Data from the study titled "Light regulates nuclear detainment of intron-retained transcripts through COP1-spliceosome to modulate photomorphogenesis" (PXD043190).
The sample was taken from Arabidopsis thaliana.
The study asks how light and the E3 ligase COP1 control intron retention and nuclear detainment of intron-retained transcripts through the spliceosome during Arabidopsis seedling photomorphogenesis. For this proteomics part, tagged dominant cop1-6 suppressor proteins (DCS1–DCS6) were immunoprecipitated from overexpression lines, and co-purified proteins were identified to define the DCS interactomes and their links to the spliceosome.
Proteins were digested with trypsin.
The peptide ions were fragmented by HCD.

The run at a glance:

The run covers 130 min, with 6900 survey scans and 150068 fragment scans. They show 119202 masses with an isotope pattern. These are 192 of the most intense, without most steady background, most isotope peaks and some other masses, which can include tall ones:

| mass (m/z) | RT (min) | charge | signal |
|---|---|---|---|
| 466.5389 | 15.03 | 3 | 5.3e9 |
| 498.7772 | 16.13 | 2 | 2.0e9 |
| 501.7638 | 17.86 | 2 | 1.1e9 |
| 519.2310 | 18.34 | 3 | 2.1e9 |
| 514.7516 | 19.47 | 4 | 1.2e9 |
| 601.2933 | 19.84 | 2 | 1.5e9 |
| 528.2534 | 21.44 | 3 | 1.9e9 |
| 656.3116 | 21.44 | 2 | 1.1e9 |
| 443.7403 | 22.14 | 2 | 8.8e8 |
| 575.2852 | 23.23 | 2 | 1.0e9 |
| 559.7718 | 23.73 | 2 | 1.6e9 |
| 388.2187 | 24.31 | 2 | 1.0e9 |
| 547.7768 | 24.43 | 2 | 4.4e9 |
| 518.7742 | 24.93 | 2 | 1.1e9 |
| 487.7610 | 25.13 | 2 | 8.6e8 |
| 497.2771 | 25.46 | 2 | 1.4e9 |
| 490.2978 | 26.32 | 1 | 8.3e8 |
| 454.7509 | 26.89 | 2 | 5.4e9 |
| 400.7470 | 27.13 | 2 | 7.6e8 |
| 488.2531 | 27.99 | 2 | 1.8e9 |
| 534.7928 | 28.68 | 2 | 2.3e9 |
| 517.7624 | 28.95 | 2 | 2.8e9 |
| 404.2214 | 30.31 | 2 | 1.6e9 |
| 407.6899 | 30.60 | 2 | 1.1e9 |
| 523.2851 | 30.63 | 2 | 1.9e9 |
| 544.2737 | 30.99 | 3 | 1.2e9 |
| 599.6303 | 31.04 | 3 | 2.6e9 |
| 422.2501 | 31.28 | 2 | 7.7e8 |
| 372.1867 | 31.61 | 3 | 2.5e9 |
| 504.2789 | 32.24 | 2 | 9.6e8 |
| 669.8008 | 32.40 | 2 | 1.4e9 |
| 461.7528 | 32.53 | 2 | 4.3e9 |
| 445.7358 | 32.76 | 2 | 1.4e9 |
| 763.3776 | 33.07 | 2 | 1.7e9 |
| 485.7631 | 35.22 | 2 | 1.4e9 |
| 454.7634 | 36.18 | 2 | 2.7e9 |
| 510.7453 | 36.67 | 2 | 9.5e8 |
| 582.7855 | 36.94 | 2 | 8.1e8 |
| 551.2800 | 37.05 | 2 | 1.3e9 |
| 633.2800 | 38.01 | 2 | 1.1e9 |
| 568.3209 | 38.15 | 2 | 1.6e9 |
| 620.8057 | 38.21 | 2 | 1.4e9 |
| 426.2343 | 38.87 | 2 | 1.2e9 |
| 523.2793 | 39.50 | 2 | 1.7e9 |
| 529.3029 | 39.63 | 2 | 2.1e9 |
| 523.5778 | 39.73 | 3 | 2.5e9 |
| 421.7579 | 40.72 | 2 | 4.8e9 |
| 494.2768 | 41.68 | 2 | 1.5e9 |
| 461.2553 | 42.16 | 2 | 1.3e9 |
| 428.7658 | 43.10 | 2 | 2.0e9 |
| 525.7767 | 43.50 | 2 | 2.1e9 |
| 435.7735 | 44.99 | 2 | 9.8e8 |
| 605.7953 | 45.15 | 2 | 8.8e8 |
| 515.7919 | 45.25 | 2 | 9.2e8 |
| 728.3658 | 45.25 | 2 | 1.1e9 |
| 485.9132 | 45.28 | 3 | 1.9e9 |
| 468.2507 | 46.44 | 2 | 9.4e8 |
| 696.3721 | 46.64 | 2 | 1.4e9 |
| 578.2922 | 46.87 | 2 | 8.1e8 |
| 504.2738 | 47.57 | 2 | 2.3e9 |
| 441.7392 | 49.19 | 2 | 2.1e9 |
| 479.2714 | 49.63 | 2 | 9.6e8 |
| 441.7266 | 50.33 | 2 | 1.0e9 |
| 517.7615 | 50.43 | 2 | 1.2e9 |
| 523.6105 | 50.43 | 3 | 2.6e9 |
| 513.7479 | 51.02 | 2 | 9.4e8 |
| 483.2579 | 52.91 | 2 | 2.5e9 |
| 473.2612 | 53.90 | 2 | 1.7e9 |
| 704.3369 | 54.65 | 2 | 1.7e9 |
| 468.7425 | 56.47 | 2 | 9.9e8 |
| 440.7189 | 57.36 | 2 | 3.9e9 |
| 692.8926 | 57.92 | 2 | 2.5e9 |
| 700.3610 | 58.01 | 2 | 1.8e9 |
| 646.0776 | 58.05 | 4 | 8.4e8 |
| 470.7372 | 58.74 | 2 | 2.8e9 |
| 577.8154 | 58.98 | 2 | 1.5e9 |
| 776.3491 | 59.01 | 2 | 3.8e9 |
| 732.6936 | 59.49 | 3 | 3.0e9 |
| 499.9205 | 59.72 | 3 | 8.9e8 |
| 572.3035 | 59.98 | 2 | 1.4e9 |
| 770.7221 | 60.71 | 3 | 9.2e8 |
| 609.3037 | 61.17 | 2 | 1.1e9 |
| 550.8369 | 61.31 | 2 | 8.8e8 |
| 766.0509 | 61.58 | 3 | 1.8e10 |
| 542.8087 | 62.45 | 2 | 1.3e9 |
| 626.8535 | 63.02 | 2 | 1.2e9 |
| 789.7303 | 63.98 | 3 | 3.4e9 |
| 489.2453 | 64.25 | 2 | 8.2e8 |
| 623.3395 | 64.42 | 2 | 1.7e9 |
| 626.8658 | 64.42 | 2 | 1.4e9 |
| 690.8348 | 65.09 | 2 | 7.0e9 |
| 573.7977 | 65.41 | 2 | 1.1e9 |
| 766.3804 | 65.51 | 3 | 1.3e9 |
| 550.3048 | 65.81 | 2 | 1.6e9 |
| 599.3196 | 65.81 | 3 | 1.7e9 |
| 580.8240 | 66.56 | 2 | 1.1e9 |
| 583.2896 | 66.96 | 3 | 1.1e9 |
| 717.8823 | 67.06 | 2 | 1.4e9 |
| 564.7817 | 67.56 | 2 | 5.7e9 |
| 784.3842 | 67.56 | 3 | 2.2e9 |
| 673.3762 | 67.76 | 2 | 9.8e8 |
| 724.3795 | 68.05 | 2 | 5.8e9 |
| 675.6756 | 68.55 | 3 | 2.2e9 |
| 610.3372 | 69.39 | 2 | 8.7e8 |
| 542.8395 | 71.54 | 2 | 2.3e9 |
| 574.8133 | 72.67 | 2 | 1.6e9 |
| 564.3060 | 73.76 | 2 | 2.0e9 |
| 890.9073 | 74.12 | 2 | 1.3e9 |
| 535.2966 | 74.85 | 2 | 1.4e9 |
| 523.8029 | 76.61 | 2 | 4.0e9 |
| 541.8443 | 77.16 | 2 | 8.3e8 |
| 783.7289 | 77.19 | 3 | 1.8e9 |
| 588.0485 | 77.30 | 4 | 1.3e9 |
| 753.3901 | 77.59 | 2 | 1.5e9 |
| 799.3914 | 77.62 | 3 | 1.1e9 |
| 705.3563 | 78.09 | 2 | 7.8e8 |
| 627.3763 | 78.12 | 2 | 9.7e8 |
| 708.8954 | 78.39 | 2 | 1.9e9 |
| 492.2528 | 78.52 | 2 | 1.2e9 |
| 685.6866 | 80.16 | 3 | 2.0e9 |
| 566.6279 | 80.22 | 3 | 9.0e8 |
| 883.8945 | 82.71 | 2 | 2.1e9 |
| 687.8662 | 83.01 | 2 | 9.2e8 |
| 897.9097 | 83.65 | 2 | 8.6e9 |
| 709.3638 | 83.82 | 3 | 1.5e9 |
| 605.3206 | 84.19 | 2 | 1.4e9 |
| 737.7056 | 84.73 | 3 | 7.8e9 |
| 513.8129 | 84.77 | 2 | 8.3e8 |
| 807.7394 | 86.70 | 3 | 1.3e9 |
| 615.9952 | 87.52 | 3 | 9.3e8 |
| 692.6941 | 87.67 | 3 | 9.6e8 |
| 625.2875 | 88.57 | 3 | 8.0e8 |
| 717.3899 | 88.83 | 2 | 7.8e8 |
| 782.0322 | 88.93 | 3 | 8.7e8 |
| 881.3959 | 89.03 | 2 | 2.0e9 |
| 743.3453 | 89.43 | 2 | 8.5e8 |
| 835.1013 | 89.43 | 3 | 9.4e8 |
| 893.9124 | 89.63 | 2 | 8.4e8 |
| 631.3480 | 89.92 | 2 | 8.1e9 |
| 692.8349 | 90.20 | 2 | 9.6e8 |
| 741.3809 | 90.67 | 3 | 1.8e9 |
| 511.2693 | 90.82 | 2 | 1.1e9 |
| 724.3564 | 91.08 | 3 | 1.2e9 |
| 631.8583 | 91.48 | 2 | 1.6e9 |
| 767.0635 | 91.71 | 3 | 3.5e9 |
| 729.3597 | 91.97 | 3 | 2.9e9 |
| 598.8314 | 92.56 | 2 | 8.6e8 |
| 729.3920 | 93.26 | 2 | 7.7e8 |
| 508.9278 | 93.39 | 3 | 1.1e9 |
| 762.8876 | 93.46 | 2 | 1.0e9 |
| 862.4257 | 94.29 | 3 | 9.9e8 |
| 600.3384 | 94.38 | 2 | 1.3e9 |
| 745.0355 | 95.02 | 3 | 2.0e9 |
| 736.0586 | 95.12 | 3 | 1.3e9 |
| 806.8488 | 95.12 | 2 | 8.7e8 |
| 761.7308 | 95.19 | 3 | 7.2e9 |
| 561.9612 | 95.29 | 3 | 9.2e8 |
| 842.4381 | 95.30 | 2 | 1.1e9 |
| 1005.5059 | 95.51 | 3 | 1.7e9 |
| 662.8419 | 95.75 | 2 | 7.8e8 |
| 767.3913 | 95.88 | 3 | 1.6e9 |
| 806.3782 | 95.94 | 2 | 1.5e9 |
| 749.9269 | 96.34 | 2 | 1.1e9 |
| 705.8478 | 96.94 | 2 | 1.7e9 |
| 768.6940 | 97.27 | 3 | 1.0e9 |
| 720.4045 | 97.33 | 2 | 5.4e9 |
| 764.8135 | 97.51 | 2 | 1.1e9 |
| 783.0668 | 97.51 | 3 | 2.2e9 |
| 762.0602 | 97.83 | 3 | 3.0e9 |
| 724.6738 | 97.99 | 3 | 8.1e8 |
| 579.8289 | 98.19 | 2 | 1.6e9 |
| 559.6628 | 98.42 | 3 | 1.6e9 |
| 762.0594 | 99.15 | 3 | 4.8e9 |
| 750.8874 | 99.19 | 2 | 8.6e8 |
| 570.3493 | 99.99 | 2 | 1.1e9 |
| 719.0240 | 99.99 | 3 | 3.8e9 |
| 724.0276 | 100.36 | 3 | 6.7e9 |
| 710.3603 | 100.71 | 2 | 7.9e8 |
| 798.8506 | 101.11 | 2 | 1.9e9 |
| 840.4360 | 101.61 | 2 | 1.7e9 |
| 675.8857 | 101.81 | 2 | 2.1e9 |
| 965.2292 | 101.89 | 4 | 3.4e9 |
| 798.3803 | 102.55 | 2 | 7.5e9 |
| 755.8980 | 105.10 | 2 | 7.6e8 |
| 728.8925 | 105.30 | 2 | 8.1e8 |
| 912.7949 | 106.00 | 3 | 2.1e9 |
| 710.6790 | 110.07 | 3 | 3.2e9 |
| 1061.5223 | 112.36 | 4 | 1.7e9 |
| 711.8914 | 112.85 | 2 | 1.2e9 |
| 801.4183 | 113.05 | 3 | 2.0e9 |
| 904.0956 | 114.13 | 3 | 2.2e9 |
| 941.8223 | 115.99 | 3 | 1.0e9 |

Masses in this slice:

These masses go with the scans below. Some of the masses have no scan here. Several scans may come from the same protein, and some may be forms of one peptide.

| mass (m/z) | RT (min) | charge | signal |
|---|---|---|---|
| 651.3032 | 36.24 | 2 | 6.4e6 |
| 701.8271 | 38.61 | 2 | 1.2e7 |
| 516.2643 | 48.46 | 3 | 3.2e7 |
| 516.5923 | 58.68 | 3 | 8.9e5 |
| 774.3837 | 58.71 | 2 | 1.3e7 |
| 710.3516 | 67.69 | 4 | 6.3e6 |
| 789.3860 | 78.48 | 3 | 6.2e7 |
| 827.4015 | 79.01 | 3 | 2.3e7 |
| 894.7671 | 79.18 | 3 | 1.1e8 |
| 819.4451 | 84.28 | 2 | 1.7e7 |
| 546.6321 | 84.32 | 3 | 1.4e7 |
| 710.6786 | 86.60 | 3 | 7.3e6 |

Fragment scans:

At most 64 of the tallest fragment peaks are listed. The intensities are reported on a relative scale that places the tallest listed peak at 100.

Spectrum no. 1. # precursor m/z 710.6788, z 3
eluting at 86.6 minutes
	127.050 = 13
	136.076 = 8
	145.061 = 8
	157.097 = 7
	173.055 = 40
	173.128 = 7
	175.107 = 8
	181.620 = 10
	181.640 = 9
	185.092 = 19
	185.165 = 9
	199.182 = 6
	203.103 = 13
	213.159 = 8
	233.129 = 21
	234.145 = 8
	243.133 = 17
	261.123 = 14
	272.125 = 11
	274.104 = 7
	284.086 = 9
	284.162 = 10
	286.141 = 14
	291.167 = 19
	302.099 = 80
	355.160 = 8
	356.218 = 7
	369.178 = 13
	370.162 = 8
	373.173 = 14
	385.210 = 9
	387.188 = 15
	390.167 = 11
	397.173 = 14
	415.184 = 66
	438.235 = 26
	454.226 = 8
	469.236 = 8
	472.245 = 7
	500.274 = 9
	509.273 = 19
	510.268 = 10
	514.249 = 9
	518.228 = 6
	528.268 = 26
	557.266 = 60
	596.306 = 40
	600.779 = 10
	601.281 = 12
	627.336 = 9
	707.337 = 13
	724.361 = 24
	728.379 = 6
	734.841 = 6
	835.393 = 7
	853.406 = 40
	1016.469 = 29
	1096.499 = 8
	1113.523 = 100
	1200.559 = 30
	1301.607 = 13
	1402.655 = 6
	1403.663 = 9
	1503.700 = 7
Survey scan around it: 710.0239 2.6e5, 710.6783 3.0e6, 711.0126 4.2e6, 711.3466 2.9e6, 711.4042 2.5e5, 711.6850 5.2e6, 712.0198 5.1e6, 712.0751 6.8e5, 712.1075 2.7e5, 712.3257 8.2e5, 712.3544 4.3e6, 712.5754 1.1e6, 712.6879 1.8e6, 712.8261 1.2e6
What each peak is:
mz,ion
1113.523,y10
302.099,b3
415.184,b4
557.266,y10(2+)
596.306,y6
173.055,b2
853.406,y8
1200.559,y11
1016.469,y9
438.235,y4
528.268,b5
724.361,y7
233.129,internal PY-28
509.273,y5
185.092,internal SP
291.167,y3
243.133,internal EL
387.188,a4
286.141,internal TSP
397.173,b4-18
261.123,internal PY
1301.607,y12
203.103,internal TT
707.337,y7-17
601.281,y11(2+) iso1
390.167,internal PYE
600.779,y11(2+)
1403.663,y13 iso1
500.274,a5
627.336,b6
185.165,internal IV-28
284.086,b3-18
145.061,a2
136.076,imm. Y
234.145,y2
1096.499,y10-17
213.159,internal IV
175.107,internal TT-28
835.393,y8-18
356.218,internal ELI
274.104,a3
1503.700,y14
157.097,internal SP-28
728.379,b7
518.228,internal PYEQ
1402.655,y13
Putative peptide: GDELIVTTTSPYEQSAFGSK
Chance of being right: 99%
Protein: Pre-mRNA-processing-splicing factor 8A (PRP8A, Q9SSD2)

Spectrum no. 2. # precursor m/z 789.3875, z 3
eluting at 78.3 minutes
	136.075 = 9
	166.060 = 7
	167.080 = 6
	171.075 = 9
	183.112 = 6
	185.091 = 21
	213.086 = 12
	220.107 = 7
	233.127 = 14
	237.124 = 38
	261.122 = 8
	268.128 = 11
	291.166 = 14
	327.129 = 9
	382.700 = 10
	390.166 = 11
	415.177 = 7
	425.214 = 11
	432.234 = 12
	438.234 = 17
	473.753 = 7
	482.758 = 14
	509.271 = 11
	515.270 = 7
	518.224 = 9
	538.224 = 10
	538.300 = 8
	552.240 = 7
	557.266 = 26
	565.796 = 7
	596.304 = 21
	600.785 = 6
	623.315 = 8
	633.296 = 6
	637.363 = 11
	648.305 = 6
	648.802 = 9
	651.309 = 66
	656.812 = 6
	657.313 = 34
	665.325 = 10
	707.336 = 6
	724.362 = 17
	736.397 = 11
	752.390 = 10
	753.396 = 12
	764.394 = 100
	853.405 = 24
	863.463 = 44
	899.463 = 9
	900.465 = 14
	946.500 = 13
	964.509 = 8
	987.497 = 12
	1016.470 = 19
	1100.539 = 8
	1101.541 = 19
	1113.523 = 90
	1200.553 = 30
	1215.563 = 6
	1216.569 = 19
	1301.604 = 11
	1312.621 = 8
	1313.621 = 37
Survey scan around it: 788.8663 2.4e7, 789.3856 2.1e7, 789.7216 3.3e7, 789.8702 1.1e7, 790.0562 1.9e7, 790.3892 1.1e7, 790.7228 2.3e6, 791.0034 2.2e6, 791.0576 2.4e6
Compared with scan 1, the neutral mass is about 236.13 Da heavier. The peaks in common include that scan's y7, y8, y9, y10, y10(2+), y11, y11(2+) and y12. Moved by the same mass: that scan's b3 to 538.224 (b5 here), b4 to 651.309 (b6 here), b5 to 764.394 (b7 here), b6 to 863.463 (b8 here), b7 to 964.509 (b9 here).
What each peak is:
mz,ion
764.394,b7
1113.523,y10
651.309,b6
863.463,b8
1200.553,y11
557.266,y10(2+)
853.405,y8
596.304,y6
185.091,internal SP
1016.470,y9
724.362,y7
438.234,y4
291.166,y3
482.758,b9(2+)
233.127,internal PY-28
946.500,b9-18
432.234,b8(2+)
390.166,internal PYE
736.397,a7
509.271,y5
1301.604,y12
382.700,b7(2+)
538.224,b5
136.075,imm. Y
518.224,internal PYEQ
261.122,internal PY
964.509,b9
623.315,a6
473.753,b9-18(2+)
707.336,y7-17
600.785,y11(2+)
167.080,internal SP-18
633.296,b6-18
Putative peptide: VHGDELIVTTTSPYEQSAFGSK
Chance of being right: 99%
Protein: Pre-mRNA-processing-splicing factor 8A (PRP8A, Q9SSD2)

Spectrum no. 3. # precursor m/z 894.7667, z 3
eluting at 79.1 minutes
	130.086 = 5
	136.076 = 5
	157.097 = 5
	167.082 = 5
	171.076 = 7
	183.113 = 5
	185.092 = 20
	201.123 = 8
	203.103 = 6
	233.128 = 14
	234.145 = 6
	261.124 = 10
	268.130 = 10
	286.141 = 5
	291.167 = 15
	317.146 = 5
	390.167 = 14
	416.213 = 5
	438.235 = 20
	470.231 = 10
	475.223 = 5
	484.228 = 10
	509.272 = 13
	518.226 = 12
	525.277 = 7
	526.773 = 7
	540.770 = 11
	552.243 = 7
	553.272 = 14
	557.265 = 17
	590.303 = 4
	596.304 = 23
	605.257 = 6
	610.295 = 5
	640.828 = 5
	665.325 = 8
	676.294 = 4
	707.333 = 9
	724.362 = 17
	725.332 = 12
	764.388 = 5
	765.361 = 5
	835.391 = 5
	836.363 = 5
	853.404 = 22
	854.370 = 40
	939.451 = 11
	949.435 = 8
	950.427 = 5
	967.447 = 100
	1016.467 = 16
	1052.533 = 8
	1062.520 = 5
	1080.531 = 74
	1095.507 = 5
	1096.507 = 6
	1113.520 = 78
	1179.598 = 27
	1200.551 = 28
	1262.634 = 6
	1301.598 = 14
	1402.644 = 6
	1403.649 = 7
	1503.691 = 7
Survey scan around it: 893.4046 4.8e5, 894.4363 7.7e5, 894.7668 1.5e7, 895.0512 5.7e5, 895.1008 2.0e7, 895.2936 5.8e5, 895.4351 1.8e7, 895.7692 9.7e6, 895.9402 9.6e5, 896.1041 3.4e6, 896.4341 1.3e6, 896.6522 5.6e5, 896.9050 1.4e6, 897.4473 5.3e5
Compared with scan 2, this peptide measures about 316.14 Da heavier. Shared peaks include that scan's y6, y7, y8, y9, y10, y10(2+), y11 and y12. Moved by the same mass, divided by the ion's charge: scan 2's b5 to 854.370 (b8 here), b6 to 967.447 (b9 here), b7 to 1080.531 (b10 here), b7(2+) to 540.770 (b10(2+) here), b8 to 1179.598 (b11 here).
What each peak is:
mz,ion
967.447,b9
1113.520,y10
1080.531,b10
854.370,b8
1200.551,y11
1179.598,b11
596.304,y6
853.404,y8
185.092,b2-18
438.235,y4
557.265,y10(2+)
724.362,y7
1016.467,y9
291.167,y3
390.167,internal PYE
233.128,internal PY-28
1301.598,y12
553.272,b5
509.272,y5
518.226,internal PYEQ
939.451,a9
540.770,b10(2+)
268.130,internal TSP-18
261.124,internal PY
484.228,b9(2+)
707.333,y7-17
949.435,b9-18
201.123,internal VT
1052.533,a10
1503.691,y14
525.277,a5
1403.649,y13 iso1
1402.644,y13
203.103,b2
1262.634,b12-18
605.257,internal PYEQS
234.145,y2
1096.507,y10-18 iso1
835.391,y8-18
950.427,b9-17
317.146,b3
136.076,imm. Y
130.086,y1-17
640.828,b12(2+)
475.223,b9-18(2+)
183.113,internal VT-18
610.295,b6
286.141,internal TSP
416.213,b4
1095.507,y10-18
1062.520,b10-18
590.303,b11(2+)
676.294,internal PYEQSA
Putative peptide: TTNVHGDELIVTTTSPYEQSAFGSK
Chance of being right: 99%
Protein: Pre-mRNA-processing-splicing factor 8A (PRP8A, Q9SSD2)

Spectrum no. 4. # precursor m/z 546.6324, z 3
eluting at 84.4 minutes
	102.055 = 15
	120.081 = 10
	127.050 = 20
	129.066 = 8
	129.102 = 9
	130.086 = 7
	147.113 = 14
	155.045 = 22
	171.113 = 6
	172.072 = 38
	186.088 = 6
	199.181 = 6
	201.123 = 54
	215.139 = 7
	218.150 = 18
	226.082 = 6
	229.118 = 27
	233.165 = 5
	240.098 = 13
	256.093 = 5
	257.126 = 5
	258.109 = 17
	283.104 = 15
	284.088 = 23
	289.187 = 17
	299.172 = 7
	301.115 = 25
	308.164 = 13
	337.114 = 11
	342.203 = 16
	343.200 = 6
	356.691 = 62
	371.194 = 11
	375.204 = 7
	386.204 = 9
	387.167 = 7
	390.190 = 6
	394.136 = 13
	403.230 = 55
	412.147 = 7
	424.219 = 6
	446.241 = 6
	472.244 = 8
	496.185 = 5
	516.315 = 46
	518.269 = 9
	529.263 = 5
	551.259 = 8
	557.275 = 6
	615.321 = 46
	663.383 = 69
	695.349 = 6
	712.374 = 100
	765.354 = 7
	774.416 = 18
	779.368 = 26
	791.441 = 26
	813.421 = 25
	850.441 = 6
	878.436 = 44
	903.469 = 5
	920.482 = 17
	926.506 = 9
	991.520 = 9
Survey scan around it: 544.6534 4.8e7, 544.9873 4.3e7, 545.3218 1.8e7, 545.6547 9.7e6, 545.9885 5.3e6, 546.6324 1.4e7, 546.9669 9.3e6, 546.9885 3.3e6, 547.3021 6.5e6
What each peak is:
mz,ion
356.691,y6(2+)
201.123,a2
615.321,y5
229.118,b2
813.421,y7
258.109,internal GAE
342.203,b3
102.055,imm. E
240.098,internal GAE-18
308.164,y5(2+)
371.194,internal LGAE
518.269,y4
695.349,y6-17
Putative peptide: DIILGAEITPPSQQR
Chance of being right: 99%
Protein: Pre-mRNA-processing-splicing factor 8A (PRP8A, Q9SSD2) (or a close relative)

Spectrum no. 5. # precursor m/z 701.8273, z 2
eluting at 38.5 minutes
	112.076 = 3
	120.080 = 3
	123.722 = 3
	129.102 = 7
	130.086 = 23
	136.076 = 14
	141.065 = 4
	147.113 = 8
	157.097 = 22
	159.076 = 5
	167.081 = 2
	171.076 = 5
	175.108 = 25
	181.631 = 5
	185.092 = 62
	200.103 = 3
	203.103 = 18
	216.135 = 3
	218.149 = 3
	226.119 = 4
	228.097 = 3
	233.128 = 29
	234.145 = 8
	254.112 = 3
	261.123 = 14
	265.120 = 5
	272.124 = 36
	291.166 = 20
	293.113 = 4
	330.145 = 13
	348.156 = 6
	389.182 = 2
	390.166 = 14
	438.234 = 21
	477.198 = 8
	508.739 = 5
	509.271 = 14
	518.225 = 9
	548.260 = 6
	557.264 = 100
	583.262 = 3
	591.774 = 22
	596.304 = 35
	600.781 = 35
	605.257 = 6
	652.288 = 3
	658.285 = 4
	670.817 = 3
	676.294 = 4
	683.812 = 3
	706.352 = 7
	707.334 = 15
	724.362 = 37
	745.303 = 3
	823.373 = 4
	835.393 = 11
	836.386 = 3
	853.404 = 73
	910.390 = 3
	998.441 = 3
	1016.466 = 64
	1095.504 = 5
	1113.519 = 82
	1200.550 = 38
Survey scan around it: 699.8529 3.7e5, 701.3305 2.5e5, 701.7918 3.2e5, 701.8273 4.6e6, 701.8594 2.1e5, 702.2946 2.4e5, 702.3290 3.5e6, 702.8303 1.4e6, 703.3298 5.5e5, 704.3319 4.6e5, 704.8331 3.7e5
Relative to scan 1, this peptide measures about 727.37 Da lighter. The peaks in common include scan 1's y6, y7, y8, y9, y10, y10(2+), y11 and y11(2+).
What each peak is:
mz,ion
557.264,y10(2+)
1113.519,y10
853.404,y8
1016.466,y9
185.092,b2-18
1200.550,y11
724.362,y7
272.124,b3-18
600.781,y11(2+)
596.304,y6
233.128,internal PY-28
175.108,a2
130.086,y1-17
591.774,y11-18(2+)
438.234,y4
291.166,y3
203.103,b2
707.334,y7-17
261.123,internal PY
390.166,internal PYE
136.076,imm. Y
509.271,y5
330.145,internal SPY-18
835.393,y8-18
518.225,internal PYEQ
147.113,y1
477.198,internal SPYE
234.145,y2
129.102,y1-18
706.352,y7-18
605.257,internal PYEQS
348.156,internal SPY
548.260,y10-18(2+)
159.076,internal SA
508.739,y9(2+)
265.120,internal YE-28
1095.504,y10-18
293.113,internal YE
676.294,internal PYEQSA
141.065,internal SA-18
216.135,y2-18
120.080,imm. F
836.386,y8-17
Putative peptide: TTSPYEQSAFGSK
Chance of being right: 99%
Protein: Pre-mRNA-processing-splicing factor 8A (PRP8A, Q9SSD2)

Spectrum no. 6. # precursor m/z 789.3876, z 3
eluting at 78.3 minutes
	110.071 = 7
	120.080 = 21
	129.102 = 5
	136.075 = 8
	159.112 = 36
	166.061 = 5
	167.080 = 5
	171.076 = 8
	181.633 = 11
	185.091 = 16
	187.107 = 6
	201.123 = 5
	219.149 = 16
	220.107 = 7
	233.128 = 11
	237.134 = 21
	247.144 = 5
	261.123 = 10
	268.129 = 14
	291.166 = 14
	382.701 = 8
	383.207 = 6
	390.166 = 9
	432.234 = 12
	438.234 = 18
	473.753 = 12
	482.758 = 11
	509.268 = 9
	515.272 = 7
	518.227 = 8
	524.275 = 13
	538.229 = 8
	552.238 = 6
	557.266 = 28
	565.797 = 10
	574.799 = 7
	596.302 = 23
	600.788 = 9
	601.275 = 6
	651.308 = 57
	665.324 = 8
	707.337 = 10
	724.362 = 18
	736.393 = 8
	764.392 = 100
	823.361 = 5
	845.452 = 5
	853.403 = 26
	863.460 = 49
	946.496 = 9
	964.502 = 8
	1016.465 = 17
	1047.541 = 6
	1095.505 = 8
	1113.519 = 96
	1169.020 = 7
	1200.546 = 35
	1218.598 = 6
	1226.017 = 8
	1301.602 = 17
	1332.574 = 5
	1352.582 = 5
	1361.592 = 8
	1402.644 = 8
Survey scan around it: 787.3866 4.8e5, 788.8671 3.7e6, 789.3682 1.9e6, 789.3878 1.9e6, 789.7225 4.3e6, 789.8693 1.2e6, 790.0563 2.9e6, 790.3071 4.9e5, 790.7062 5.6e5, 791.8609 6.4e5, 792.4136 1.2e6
Same precursor as scan 2 and at about the same time. Recurring here: scan 2's y6, y7, y8, y9, y10, y10(2+), y11 and y12.
What each peak is:
mz,ion
764.392,b7
1113.519,y10
651.308,b6
863.460,b8
1200.546,y11
557.266,y10(2+)
853.403,y8
596.302,y6
120.080,imm. F
237.134,b2
724.362,y7
438.234,y4
1016.465,y9
1301.602,y12
185.091,internal SP
291.166,y3
524.275,b10-18(2+)
473.753,b9-18(2+)
432.234,b8(2+)
233.128,internal PY-28
482.758,b9(2+)
707.337,y7-17
261.123,internal PY
509.268,y5
946.496,b9-18
390.166,internal PYE
964.502,b9
736.393,a7
538.229,b5
136.075,imm. Y
1095.505,y10-18
518.227,internal PYEQ
1402.644,y13
382.701,b7(2+)
110.071,imm. H
574.799,b11-18(2+)
1047.541,b10-18
845.452,b8-18
167.080,internal SP-18
129.102,y1-18
201.123,internal VT
Putative peptide: VHGDELIVTTTSPYEQSAFGSK
Chance of being right: 99%
Protein: Pre-mRNA-processing-splicing factor 8A (PRP8A, Q9SSD2)

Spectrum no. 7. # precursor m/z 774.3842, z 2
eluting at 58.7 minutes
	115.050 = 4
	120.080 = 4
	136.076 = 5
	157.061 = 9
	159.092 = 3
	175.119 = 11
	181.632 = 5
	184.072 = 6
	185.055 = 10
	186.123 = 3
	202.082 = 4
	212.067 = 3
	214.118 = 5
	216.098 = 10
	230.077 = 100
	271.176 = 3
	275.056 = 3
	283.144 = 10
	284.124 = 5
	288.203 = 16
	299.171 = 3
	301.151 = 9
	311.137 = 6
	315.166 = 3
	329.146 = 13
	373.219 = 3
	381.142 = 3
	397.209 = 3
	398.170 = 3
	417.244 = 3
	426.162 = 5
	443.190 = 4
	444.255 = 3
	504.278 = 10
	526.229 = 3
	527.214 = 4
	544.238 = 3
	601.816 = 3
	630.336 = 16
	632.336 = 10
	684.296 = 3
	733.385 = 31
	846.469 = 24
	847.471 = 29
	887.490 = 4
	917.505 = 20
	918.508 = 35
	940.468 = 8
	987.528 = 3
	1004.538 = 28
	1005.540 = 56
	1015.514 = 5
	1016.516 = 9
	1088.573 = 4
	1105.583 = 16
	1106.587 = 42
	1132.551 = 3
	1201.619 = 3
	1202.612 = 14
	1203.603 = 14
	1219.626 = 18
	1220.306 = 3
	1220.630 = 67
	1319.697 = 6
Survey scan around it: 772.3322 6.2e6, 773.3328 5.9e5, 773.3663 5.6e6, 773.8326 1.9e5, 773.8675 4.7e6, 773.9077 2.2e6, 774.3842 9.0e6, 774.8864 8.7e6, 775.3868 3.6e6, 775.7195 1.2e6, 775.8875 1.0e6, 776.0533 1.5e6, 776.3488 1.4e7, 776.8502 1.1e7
What each peak is:
mz,ion
230.077,b2
733.385,y6
1004.538,y9
846.469,y7
917.505,y8
1219.626,y11
288.203,y2
1105.583,y10
1202.612,y11-17
329.146,b3
175.119,y1
632.336,y5
504.278,y4
216.098,internal NT
301.151,a3
311.137,b3-18
214.118,internal VN
426.162,b4-17
527.214,b5-17
202.082,a2
443.190,b4
544.238,b5
212.067,b2-18
526.229,b5-18
315.166,internal VNT
417.244,y3
684.296,b7-18
271.176,y2-17
186.123,internal VN-28
1201.619,y11-18
Putative peptide: NN[Deamidated]VNTSALTQSEIR
Chance of being right: 90%
Also possible: N[Deamidated]NVNTSALTQSEIR, probability 5%
Protein: Pre-mRNA-processing-splicing factor 8A (PRP8A, Q9SSD2)

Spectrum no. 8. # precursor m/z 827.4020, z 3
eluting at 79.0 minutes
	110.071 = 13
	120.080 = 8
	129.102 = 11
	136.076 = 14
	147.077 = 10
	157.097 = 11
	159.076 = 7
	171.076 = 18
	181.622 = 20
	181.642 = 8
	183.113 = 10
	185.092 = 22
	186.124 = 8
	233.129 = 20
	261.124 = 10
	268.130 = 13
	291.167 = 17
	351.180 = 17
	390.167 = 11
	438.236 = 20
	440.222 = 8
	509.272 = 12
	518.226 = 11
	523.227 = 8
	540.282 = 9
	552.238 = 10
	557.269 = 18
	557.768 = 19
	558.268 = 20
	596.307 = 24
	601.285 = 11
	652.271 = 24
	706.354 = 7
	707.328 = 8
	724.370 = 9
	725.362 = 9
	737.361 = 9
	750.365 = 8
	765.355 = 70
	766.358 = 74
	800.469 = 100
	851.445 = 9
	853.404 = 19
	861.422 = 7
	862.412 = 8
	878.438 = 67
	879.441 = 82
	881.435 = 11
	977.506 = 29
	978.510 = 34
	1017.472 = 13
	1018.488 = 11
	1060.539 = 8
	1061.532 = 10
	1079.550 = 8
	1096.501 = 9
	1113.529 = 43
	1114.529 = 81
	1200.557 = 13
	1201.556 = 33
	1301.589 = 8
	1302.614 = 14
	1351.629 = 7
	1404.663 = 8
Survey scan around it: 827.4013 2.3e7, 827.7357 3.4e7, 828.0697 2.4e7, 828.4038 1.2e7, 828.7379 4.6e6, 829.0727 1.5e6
Against scan 6, the neutral mass is about 114.04 Da heavier. The peaks in common include scan 6's y5, y6, y7, y8, y10, y10(2+), y11 and y12. Moved by the same mass: scan 6's b2 to 351.180 (b3 here), b5 to 652.271 (b6 here), b6 to 765.355 (b7 here), b7 to 878.438 (b8 here), b8 to 977.506 (b9 here).
What each peak is:
mz,ion
765.355,b7
878.438,b8
1113.529,y10
978.510,b9 iso1
977.506,b9
596.307,y6
652.271,b6
438.236,y4
558.268,y10(2+) iso2
853.404,y8
557.768,y10(2+) iso1
557.269,y10(2+)
291.167,y3
351.180,b3
136.076,imm. Y
110.071,imm. H
1200.557,y11
509.272,y5
390.167,internal PYE
518.226,internal PYEQ
129.102,y1-18
1061.532,b10-17
737.361,a7
724.370,y7
1096.501,y10-17
186.124,a2
1301.589,y12
1060.539,b10-18
707.328,y7-17
120.080,imm. F
523.227,b5
706.354,y7-18
861.422,b8-17
Putative peptide: NVHGDELIVTTTSPYEQSAFGSK
Chance of being right: 99%
Protein: Pre-mRNA-processing-splicing factor 8A (PRP8A, Q9SSD2)

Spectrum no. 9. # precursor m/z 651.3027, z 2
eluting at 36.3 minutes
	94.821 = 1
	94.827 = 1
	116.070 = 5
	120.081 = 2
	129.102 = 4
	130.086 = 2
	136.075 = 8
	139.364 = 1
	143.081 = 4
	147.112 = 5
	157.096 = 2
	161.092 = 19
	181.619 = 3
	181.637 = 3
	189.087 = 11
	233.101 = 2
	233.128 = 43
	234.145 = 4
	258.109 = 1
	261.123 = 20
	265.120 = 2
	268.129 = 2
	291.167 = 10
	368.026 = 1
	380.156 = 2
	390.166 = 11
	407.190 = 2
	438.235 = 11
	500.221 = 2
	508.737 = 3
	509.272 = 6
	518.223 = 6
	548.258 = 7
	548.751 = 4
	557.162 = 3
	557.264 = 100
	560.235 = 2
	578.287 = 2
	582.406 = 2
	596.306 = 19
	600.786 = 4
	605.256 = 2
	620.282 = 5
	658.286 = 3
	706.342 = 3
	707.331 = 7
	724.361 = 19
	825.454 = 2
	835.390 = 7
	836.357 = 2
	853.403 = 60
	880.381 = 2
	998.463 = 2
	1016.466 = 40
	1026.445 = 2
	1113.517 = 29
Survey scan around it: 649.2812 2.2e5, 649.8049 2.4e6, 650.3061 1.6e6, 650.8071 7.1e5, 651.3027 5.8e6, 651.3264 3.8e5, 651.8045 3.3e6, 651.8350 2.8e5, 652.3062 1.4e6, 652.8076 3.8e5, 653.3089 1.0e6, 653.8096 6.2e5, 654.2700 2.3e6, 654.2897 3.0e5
Relative to scan 5, this peptide measures about 101.05 Da lighter. The peaks in common include scan 5's y6, y7, y8, y9, y9(2+), y10, y10(2+) and y11(2+).
What each peak is:
mz,ion
557.264,y10(2+)
853.403,y8
233.128,internal PY-28
1016.466,y9
1113.517,y10
261.123,internal PY
161.092,a2
724.361,y7
596.306,y6
390.166,internal PYE
189.087,b2
438.235,y4
291.167,y3
136.075,imm. Y
835.390,y8-18
707.331,y7-17
548.258,y10-18(2+)
509.272,y5
518.223,internal PYEQ
147.112,y1
129.102,y1-18
234.145,y2
600.786,y11(2+)
548.751,y10-17(2+)
508.737,y9(2+)
130.086,y1-17
268.129,b3-18
120.081,imm. F
998.463,y9-18
560.235,b5-18
500.221,y9-17(2+)
578.287,y6-18
605.256,internal PYEQS
258.109,internal EQ
Putative peptide: TSPYEQSAFGSK
Chance of being right: 99%
Protein: Pre-mRNA-processing-splicing factor 8A (PRP8A, Q9SSD2)

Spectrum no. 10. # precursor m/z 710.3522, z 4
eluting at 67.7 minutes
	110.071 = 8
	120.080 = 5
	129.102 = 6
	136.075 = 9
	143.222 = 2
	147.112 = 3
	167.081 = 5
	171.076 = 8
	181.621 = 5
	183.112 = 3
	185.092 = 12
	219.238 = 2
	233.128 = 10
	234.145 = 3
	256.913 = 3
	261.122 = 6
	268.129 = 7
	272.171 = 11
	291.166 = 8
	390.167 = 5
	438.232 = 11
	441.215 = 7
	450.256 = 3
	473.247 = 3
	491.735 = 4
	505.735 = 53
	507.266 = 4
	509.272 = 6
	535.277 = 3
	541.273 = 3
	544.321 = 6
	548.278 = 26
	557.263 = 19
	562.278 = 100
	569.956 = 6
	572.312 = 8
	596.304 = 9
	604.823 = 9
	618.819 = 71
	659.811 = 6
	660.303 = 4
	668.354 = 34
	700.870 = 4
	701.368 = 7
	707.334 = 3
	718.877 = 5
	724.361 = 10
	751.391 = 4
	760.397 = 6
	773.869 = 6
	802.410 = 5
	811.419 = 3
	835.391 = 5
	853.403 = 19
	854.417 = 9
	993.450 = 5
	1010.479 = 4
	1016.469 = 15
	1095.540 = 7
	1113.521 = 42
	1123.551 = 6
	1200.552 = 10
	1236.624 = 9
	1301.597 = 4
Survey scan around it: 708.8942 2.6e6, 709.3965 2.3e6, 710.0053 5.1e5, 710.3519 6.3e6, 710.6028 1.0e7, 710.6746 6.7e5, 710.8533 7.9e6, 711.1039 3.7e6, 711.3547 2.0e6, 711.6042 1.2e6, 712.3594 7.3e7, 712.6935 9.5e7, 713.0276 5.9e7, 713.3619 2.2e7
Compared with scan 3, the neutral mass is about 156.10 Da heavier. Recurring here: scan 3's y6, y7, y8, y9, y10, y10(2+), y11 and y12. Shifted by that mass, divided by the ion's charge: that scan's b3 to 473.247 (b4 here), b4 to 572.312 (b5 here), b9 to 1123.551 (b10 here), b9(2+) to 562.278 (b10(2+) here), b10 to 1236.624 (b11 here).
What each peak is:
mz,ion
562.278,b10(2+)
618.819,b11(2+)
505.735,b9(2+)
1113.521,y10
668.354,b12(2+)
853.403,y8
557.263,y10(2+)
1016.469,y9
185.092,internal SP
438.232,y4
724.361,y7
1200.552,y11
233.128,internal PY-28
596.304,y6
1236.624,b11
136.075,imm. Y
572.312,b5
110.071,imm. H
291.166,y3
441.215,b8(2+)
261.122,internal PY
1123.551,b10
544.321,a5
760.397,b14-18(2+)
129.102,y1-18
509.272,y5
718.877,b13(2+)
167.081,internal SP-18
835.391,y8-18
390.167,internal PYE
120.080,imm. F
1301.597,y12
147.112,y1
707.334,y7-17
473.247,b4
811.419,b15-17(2+)
234.145,y2
Putative peptide: RTTNVHGDELIVTTTSPYEQSAFGSK
Chance of being right: 99%
Protein: Pre-mRNA-processing-splicing factor 8A (PRP8A, Q9SSD2)

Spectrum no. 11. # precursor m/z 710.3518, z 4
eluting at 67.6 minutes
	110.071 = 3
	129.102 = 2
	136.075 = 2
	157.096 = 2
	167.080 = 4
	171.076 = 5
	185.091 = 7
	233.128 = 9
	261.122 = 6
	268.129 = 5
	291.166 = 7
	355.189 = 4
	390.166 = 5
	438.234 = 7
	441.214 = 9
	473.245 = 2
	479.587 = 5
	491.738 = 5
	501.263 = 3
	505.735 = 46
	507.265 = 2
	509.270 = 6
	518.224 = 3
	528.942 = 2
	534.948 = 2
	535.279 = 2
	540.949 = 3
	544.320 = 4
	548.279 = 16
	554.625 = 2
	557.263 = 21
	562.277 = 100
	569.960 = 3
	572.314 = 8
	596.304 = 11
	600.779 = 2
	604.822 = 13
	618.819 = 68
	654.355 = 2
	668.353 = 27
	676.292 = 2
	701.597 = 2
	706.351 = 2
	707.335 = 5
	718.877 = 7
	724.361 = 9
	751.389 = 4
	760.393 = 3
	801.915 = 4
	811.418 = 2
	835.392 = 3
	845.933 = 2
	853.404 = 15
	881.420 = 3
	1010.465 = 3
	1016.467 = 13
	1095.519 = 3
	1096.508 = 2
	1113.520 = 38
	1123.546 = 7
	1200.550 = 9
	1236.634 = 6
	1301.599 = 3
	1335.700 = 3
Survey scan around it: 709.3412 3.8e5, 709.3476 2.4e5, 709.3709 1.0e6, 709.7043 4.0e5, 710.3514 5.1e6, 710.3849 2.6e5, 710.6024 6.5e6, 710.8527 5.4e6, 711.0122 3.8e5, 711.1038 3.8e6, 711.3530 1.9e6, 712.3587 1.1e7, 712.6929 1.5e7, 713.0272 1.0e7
Same precursor as scan 10 and at about the same time. The peaks in common include that scan's y6, y7, y8, y9, y10, y10(2+), y11 and y12.
What each peak is:
mz,ion
562.277,b10(2+)
618.819,b11(2+)
505.735,b9(2+)
1113.520,y10
668.353,b12(2+)
557.263,y10(2+)
853.404,y8
1016.467,y9
596.304,y6
233.128,internal PY-28
441.214,b8(2+)
724.361,y7
1200.550,y11
572.314,b5
718.877,b13(2+)
291.166,y3
185.091,internal SP
438.234,y4
1123.546,b10
261.122,internal PY
509.270,y5
1236.634,b11
390.166,internal PYE
479.587,b13(3+)
707.335,y7-17
544.320,a5
167.080,internal SP-18
355.189,b6(2+)
1010.465,b9
835.392,y8-18
110.071,imm. H
1335.700,b12
518.224,internal PYEQ
760.393,b14-18(2+)
881.420,b8
1301.599,y12
136.075,imm. Y
473.245,b4
600.779,y11(2+)
129.102,y1-18
157.096,internal SP-28
811.418,b15-17(2+)
676.292,internal PYEQSA
706.351,y7-18
Putative peptide: RTTNVHGDELIVTTTSPYEQSAFGSK
Chance of being right: 99%
Protein: Pre-mRNA-processing-splicing factor 8A (PRP8A, Q9SSD2)

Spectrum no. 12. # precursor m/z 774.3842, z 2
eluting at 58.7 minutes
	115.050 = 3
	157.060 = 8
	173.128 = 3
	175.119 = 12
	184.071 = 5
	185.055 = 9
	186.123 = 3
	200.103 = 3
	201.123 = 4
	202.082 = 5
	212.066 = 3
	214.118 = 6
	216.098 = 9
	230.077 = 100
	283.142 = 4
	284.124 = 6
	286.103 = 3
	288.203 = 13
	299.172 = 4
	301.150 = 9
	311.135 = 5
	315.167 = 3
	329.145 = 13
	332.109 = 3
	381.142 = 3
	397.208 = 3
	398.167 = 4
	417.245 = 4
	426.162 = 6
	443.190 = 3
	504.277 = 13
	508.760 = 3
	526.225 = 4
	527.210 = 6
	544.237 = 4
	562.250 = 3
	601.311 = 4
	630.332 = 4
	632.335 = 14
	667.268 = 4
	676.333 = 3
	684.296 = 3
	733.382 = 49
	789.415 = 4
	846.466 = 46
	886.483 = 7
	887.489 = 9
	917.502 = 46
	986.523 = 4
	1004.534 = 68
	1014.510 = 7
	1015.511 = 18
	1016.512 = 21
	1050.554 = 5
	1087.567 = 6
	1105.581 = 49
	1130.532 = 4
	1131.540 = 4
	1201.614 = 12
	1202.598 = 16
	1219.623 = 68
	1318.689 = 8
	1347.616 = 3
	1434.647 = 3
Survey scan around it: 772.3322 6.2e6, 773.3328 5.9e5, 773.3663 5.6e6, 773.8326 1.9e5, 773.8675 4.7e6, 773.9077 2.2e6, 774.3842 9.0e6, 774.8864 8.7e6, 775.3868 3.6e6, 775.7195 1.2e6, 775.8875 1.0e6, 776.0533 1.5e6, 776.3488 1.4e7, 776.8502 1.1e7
The same precursor as scan 7 and at about the same time. The peaks in common include scan 7's y4, y5, y6, y7, y8, y9, y10 and y11.
What each peak is:
mz,ion
230.077,b2
1004.534,y9
1219.623,y11
733.382,y6
1105.581,y10
846.466,y7
917.502,y8
1202.598,y11-17
632.335,y5
329.145,b3
504.277,y4
288.203,y2
1201.614,y11-18
175.119,y1
301.150,a3
216.098,internal NT
1318.689,y12
214.118,internal VN
426.162,b4-17
527.210,b5-17
1087.567,y10-18
311.135,b3-18
202.082,a2
417.245,y3
601.311,y11-18(2+)
986.523,y9-18
526.225,b5-18
544.237,b5
684.296,b7-18
186.123,internal VN-28
212.066,b2-18
443.190,b4
315.167,internal VNT
Putative peptide: NN[Deamidated]VNTSALTQSEIR
Chance of being right: 85%
Also possible: N[Deamidated]NVNTSALTQSEIR, probability 10%
Protein: Pre-mRNA-processing-splicing factor 8A (PRP8A, Q9SSD2)

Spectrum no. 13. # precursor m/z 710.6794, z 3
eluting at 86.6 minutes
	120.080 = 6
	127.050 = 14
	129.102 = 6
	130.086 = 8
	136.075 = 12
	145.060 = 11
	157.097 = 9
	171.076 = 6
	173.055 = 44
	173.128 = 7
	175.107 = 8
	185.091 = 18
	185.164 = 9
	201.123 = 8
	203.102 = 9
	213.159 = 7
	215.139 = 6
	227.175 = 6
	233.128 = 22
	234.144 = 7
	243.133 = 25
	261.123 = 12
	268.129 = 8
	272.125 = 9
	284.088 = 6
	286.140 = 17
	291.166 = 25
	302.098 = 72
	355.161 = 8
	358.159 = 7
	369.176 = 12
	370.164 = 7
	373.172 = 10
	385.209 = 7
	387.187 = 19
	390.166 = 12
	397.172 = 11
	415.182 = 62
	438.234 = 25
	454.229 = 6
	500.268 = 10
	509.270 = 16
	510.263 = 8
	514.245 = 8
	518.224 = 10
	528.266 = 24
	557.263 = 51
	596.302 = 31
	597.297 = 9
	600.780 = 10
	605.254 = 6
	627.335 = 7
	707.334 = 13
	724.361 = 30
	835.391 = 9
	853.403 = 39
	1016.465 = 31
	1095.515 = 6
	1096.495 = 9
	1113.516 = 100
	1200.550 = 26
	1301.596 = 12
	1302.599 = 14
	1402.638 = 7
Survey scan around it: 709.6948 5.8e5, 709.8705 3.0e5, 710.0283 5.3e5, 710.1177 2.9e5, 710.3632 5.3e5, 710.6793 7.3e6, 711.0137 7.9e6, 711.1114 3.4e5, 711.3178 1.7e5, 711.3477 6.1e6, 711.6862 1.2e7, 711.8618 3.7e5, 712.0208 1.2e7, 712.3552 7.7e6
The same precursor as scan 1 and at about the same time. Shared peaks include that scan's y8, y9, y10, y10(2+), y11, y11(2+), y12 and y13.
What each peak is:
mz,ion
1113.516,y10
302.098,b3
415.182,b4
557.263,y10(2+)
173.055,b2
853.403,y8
1016.465,y9
596.302,y6
724.361,y7
1200.550,y11
291.166,y3
438.234,y4
243.133,internal EL
528.266,b5
233.128,internal PY-28
387.187,a4
185.091,internal SP
286.140,internal TSP
509.270,y5
1302.599,y12 iso1
707.334,y7-17
136.075,imm. Y
261.123,internal PY
390.166,internal PYE
1301.596,y12
397.172,b4-18
145.060,a2
518.224,internal PYEQ
500.268,a5
600.780,y11(2+)
835.391,y8-18
157.097,internal SP-28
203.102,internal TT
1096.495,y10-17
185.164,internal IV-28
130.086,y1-17
201.123,internal VT
268.129,internal TSP-18
175.107,internal TT-28
213.159,internal IV
358.159,internal DEL
627.335,b6
234.144,y2
173.128,internal VT-28
1402.638,y13
284.088,b3-18
227.175,internal LI
129.102,y1-18
1095.515,y10-18
215.139,internal EL-28
605.254,internal PYEQS
120.080,imm. F
Putative peptide: GDELIVTTTSPYEQSAFGSK
Chance of being right: 99%
Protein: Pre-mRNA-processing-splicing factor 8A (PRP8A, Q9SSD2)

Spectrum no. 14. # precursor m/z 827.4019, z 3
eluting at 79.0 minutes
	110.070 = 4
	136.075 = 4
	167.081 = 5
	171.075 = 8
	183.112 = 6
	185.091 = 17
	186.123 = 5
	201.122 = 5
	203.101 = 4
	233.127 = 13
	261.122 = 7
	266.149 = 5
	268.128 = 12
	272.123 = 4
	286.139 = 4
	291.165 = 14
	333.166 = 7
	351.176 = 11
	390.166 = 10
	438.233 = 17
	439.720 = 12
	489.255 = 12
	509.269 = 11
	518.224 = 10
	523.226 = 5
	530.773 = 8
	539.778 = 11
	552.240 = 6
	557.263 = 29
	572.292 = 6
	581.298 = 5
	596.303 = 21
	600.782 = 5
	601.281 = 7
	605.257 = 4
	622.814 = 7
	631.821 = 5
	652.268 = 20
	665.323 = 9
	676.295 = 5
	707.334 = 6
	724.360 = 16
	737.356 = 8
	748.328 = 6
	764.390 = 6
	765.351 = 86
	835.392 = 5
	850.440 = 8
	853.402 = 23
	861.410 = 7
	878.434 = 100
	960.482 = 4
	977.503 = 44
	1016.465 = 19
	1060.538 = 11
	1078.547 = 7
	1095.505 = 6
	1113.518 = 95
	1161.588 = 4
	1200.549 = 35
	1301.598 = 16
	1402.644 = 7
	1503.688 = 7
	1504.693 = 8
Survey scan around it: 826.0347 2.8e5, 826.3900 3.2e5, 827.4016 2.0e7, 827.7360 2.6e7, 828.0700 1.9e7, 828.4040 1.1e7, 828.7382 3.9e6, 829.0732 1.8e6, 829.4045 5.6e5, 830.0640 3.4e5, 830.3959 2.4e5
Same precursor as scan 8 and at about the same time. Shared peaks include scan 8's y5, y6, y7, y8, y10, y10(2+), y11 and y12.
What each peak is:
mz,ion
878.434,b8
1113.518,y10
765.351,b7
977.503,b9
1200.549,y11
557.263,y10(2+)
853.402,y8
596.303,y6
652.268,b6
1016.465,y9
185.091,internal SP
438.233,y4
1301.598,y12
724.360,y7
291.165,y3
233.127,internal PY-28
489.255,b9(2+)
268.128,internal TSP-18
439.720,b8(2+)
509.269,y5
351.176,b3
539.778,b10(2+)
1060.538,b10-18
390.166,internal PYE
518.224,internal PYEQ
1504.693,y14 iso1
850.440,a8
737.356,a7
530.773,b10-18(2+)
261.122,internal PY
333.166,b3-18
1402.644,y13
861.410,b8-17
1078.547,b10
1503.688,y14
601.281,y11(2+) iso1
183.112,internal VT-18
748.328,b7-17
707.334,y7-17
600.782,y11(2+)
186.123,a2
523.226,b5
581.298,b11-18(2+)
167.081,internal SP-18
631.821,b12-18(2+)
201.122,internal VT
835.392,y8-18
676.295,internal PYEQSA
605.257,internal PYEQS
110.070,imm. H
960.482,b9-17
203.101,internal TT
286.139,internal TSP
136.075,imm. Y
1161.588,b11-18
Putative peptide: NVHGDELIVTTTSPYEQSAFGSK
Chance of being right: 99%
Protein: Pre-mRNA-processing-splicing factor 8A (PRP8A, Q9SSD2)

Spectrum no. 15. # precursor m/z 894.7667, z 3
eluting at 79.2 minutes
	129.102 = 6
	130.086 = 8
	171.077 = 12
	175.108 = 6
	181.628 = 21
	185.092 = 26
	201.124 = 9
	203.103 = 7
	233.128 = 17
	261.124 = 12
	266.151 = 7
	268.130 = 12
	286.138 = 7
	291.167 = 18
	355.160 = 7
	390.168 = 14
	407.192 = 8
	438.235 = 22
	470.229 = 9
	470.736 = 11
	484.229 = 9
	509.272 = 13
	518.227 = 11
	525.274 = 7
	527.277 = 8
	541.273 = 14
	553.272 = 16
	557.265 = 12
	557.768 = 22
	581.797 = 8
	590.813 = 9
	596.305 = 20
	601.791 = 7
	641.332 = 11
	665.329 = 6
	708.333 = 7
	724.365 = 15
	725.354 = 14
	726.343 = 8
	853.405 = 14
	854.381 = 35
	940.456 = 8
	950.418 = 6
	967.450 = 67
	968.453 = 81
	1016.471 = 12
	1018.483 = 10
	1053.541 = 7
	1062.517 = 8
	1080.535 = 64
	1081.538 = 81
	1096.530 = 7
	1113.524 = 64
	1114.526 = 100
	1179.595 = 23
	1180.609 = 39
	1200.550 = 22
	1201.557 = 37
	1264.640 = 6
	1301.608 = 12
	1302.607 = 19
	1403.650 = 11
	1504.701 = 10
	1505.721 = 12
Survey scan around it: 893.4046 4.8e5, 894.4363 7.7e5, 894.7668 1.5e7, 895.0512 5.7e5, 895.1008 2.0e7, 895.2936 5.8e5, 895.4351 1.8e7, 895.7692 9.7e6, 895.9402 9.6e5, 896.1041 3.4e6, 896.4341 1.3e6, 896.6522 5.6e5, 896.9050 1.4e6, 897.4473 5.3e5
The same precursor as scan 3 and at about the same time. Shared peaks include scan 3's y6, y7, y8, y9, y10, y10(2+), y11 and y12.
What each peak is:
mz,ion
1114.526,b21-17(2+)
1081.538,b10 iso1
968.453,b9 iso1
967.450,b9
1080.535,b10
1113.524,y10
185.092,b2-18
1179.595,b11
438.235,y4
1200.550,y11
596.305,y6
1302.607,y12 iso1
291.167,y3
233.128,internal PY-28
553.272,b5
724.365,y7
853.405,y8
390.168,internal PYE
509.272,y5
261.124,internal PY
1301.608,y12
268.130,internal TSP-18
1016.471,y9
557.265,y10(2+)
518.227,internal PYEQ
201.124,internal VT
484.229,b9(2+)
581.797,b11-17(2+)
130.086,y1-17
1062.517,b10-18
286.138,internal TSP
203.103,b2
129.102,y1-18
175.108,a2
950.418,b9-17
Putative peptide: TTNVHGDELIVTTTSPYEQSAFGSK
Chance of being right: 95%
Protein: Pre-mRNA-processing-splicing factor 8A (PRP8A, Q9SSD2)

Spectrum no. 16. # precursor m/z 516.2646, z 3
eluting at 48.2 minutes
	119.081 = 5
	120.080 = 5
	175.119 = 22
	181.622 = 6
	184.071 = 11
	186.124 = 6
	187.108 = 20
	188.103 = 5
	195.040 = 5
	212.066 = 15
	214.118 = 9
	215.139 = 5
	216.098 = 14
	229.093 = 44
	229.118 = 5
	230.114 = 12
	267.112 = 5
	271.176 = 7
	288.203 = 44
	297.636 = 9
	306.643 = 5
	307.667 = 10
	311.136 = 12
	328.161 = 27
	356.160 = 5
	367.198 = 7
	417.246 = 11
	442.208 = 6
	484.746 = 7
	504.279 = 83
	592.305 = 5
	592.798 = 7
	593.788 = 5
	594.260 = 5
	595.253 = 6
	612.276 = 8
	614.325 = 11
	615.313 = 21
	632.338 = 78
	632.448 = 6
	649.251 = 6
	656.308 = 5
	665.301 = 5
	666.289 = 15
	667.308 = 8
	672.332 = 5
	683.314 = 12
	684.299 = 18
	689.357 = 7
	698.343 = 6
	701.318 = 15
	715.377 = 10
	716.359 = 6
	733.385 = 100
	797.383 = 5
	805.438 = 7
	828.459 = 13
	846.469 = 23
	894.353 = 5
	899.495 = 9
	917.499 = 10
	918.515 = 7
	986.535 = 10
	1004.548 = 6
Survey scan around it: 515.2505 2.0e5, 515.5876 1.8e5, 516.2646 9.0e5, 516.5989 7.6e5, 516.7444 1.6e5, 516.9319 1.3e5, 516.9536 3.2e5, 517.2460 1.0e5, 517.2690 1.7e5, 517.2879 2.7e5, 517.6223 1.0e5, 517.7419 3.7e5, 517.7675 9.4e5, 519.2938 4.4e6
Relative to scan 7, the neutral mass is about 0.98 Da lighter. Recurring here: that scan's y2, y3, y4, y5, y6, y7, y8 and y9. Moved by the same mass: scan 7's b2 to 229.093, b3 to 328.161, b4 to 442.208.
What each peak is:
mz,ion
733.385,y6
504.279,y4
632.338,y5
288.203,y2
229.093,b2
328.161,b3
846.469,y7
175.119,y1
615.313,y5-17
684.299,b7-17
701.318,b7
212.066,b2-17
216.098,internal NT
828.459,y7-18
683.314,b7-18
311.136,b3-17
230.114,internal TQ
417.246,y3
614.325,y5-18
917.499,y8
715.377,y6-18
986.535,y9-18
307.667,y5-18(2+)
899.495,y8-18
214.118,internal NV
612.276,b6-18
367.198,y6(2+)
271.176,y2-17
1004.548,y9
442.208,b4
716.359,y6-17
186.124,internal NV-28
215.139,internal LT
797.383,b8-17
188.103,internal NT-28
Putative peptide: NNVNTSALTQSEIR
Chance of being right: 99%
Protein: Pre-mRNA-processing-splicing factor 8A (PRP8A, Q9SSD2)

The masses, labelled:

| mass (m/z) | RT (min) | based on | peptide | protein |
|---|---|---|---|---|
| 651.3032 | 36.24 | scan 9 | TSPYEQSAFGSK | PRP8A |
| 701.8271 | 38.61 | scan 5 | TTSPYEQSAFGSK | PRP8A |
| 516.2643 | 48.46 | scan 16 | NNVNTSALTQSEIR | PRP8A |
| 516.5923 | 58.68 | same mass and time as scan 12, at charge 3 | NN[Deamidated]VNTSALTQSEIR (site uncertain) | PRP8A |
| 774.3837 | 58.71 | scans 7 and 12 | NN[Deamidated]VNTSALTQSEIR (site uncertain) | PRP8A |
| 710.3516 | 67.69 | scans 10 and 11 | RTTNVHGDELIVTTTSPYEQSAFGSK | PRP8A |
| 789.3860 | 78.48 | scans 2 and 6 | VHGDELIVTTTSPYEQSAFGSK | PRP8A |
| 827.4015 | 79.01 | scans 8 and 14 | NVHGDELIVTTTSPYEQSAFGSK | PRP8A |
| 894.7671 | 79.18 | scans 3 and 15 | TTNVHGDELIVTTTSPYEQSAFGSK | PRP8A |
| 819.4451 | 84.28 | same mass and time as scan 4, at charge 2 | DIILGAEITPPSQQR | PRP8A (or a close relative) |
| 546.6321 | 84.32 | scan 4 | DIILGAEITPPSQQR | PRP8A (or a close relative) |
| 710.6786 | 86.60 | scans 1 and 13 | GDELIVTTTSPYEQSAFGSK | PRP8A |

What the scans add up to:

- Scans 1, 2, 3, 4, 5, 6, 7, 8, 9, 10, 11, 12, 13, 14, 15 and 16: 9 peptides of Pre-mRNA-processing-splicing factor 8A (PRP8A, Q9SSD2). These scans cover residues 2019-2047 and 2069-2094 of its 2359 residues. 1 of the peptides could also come from a close relative.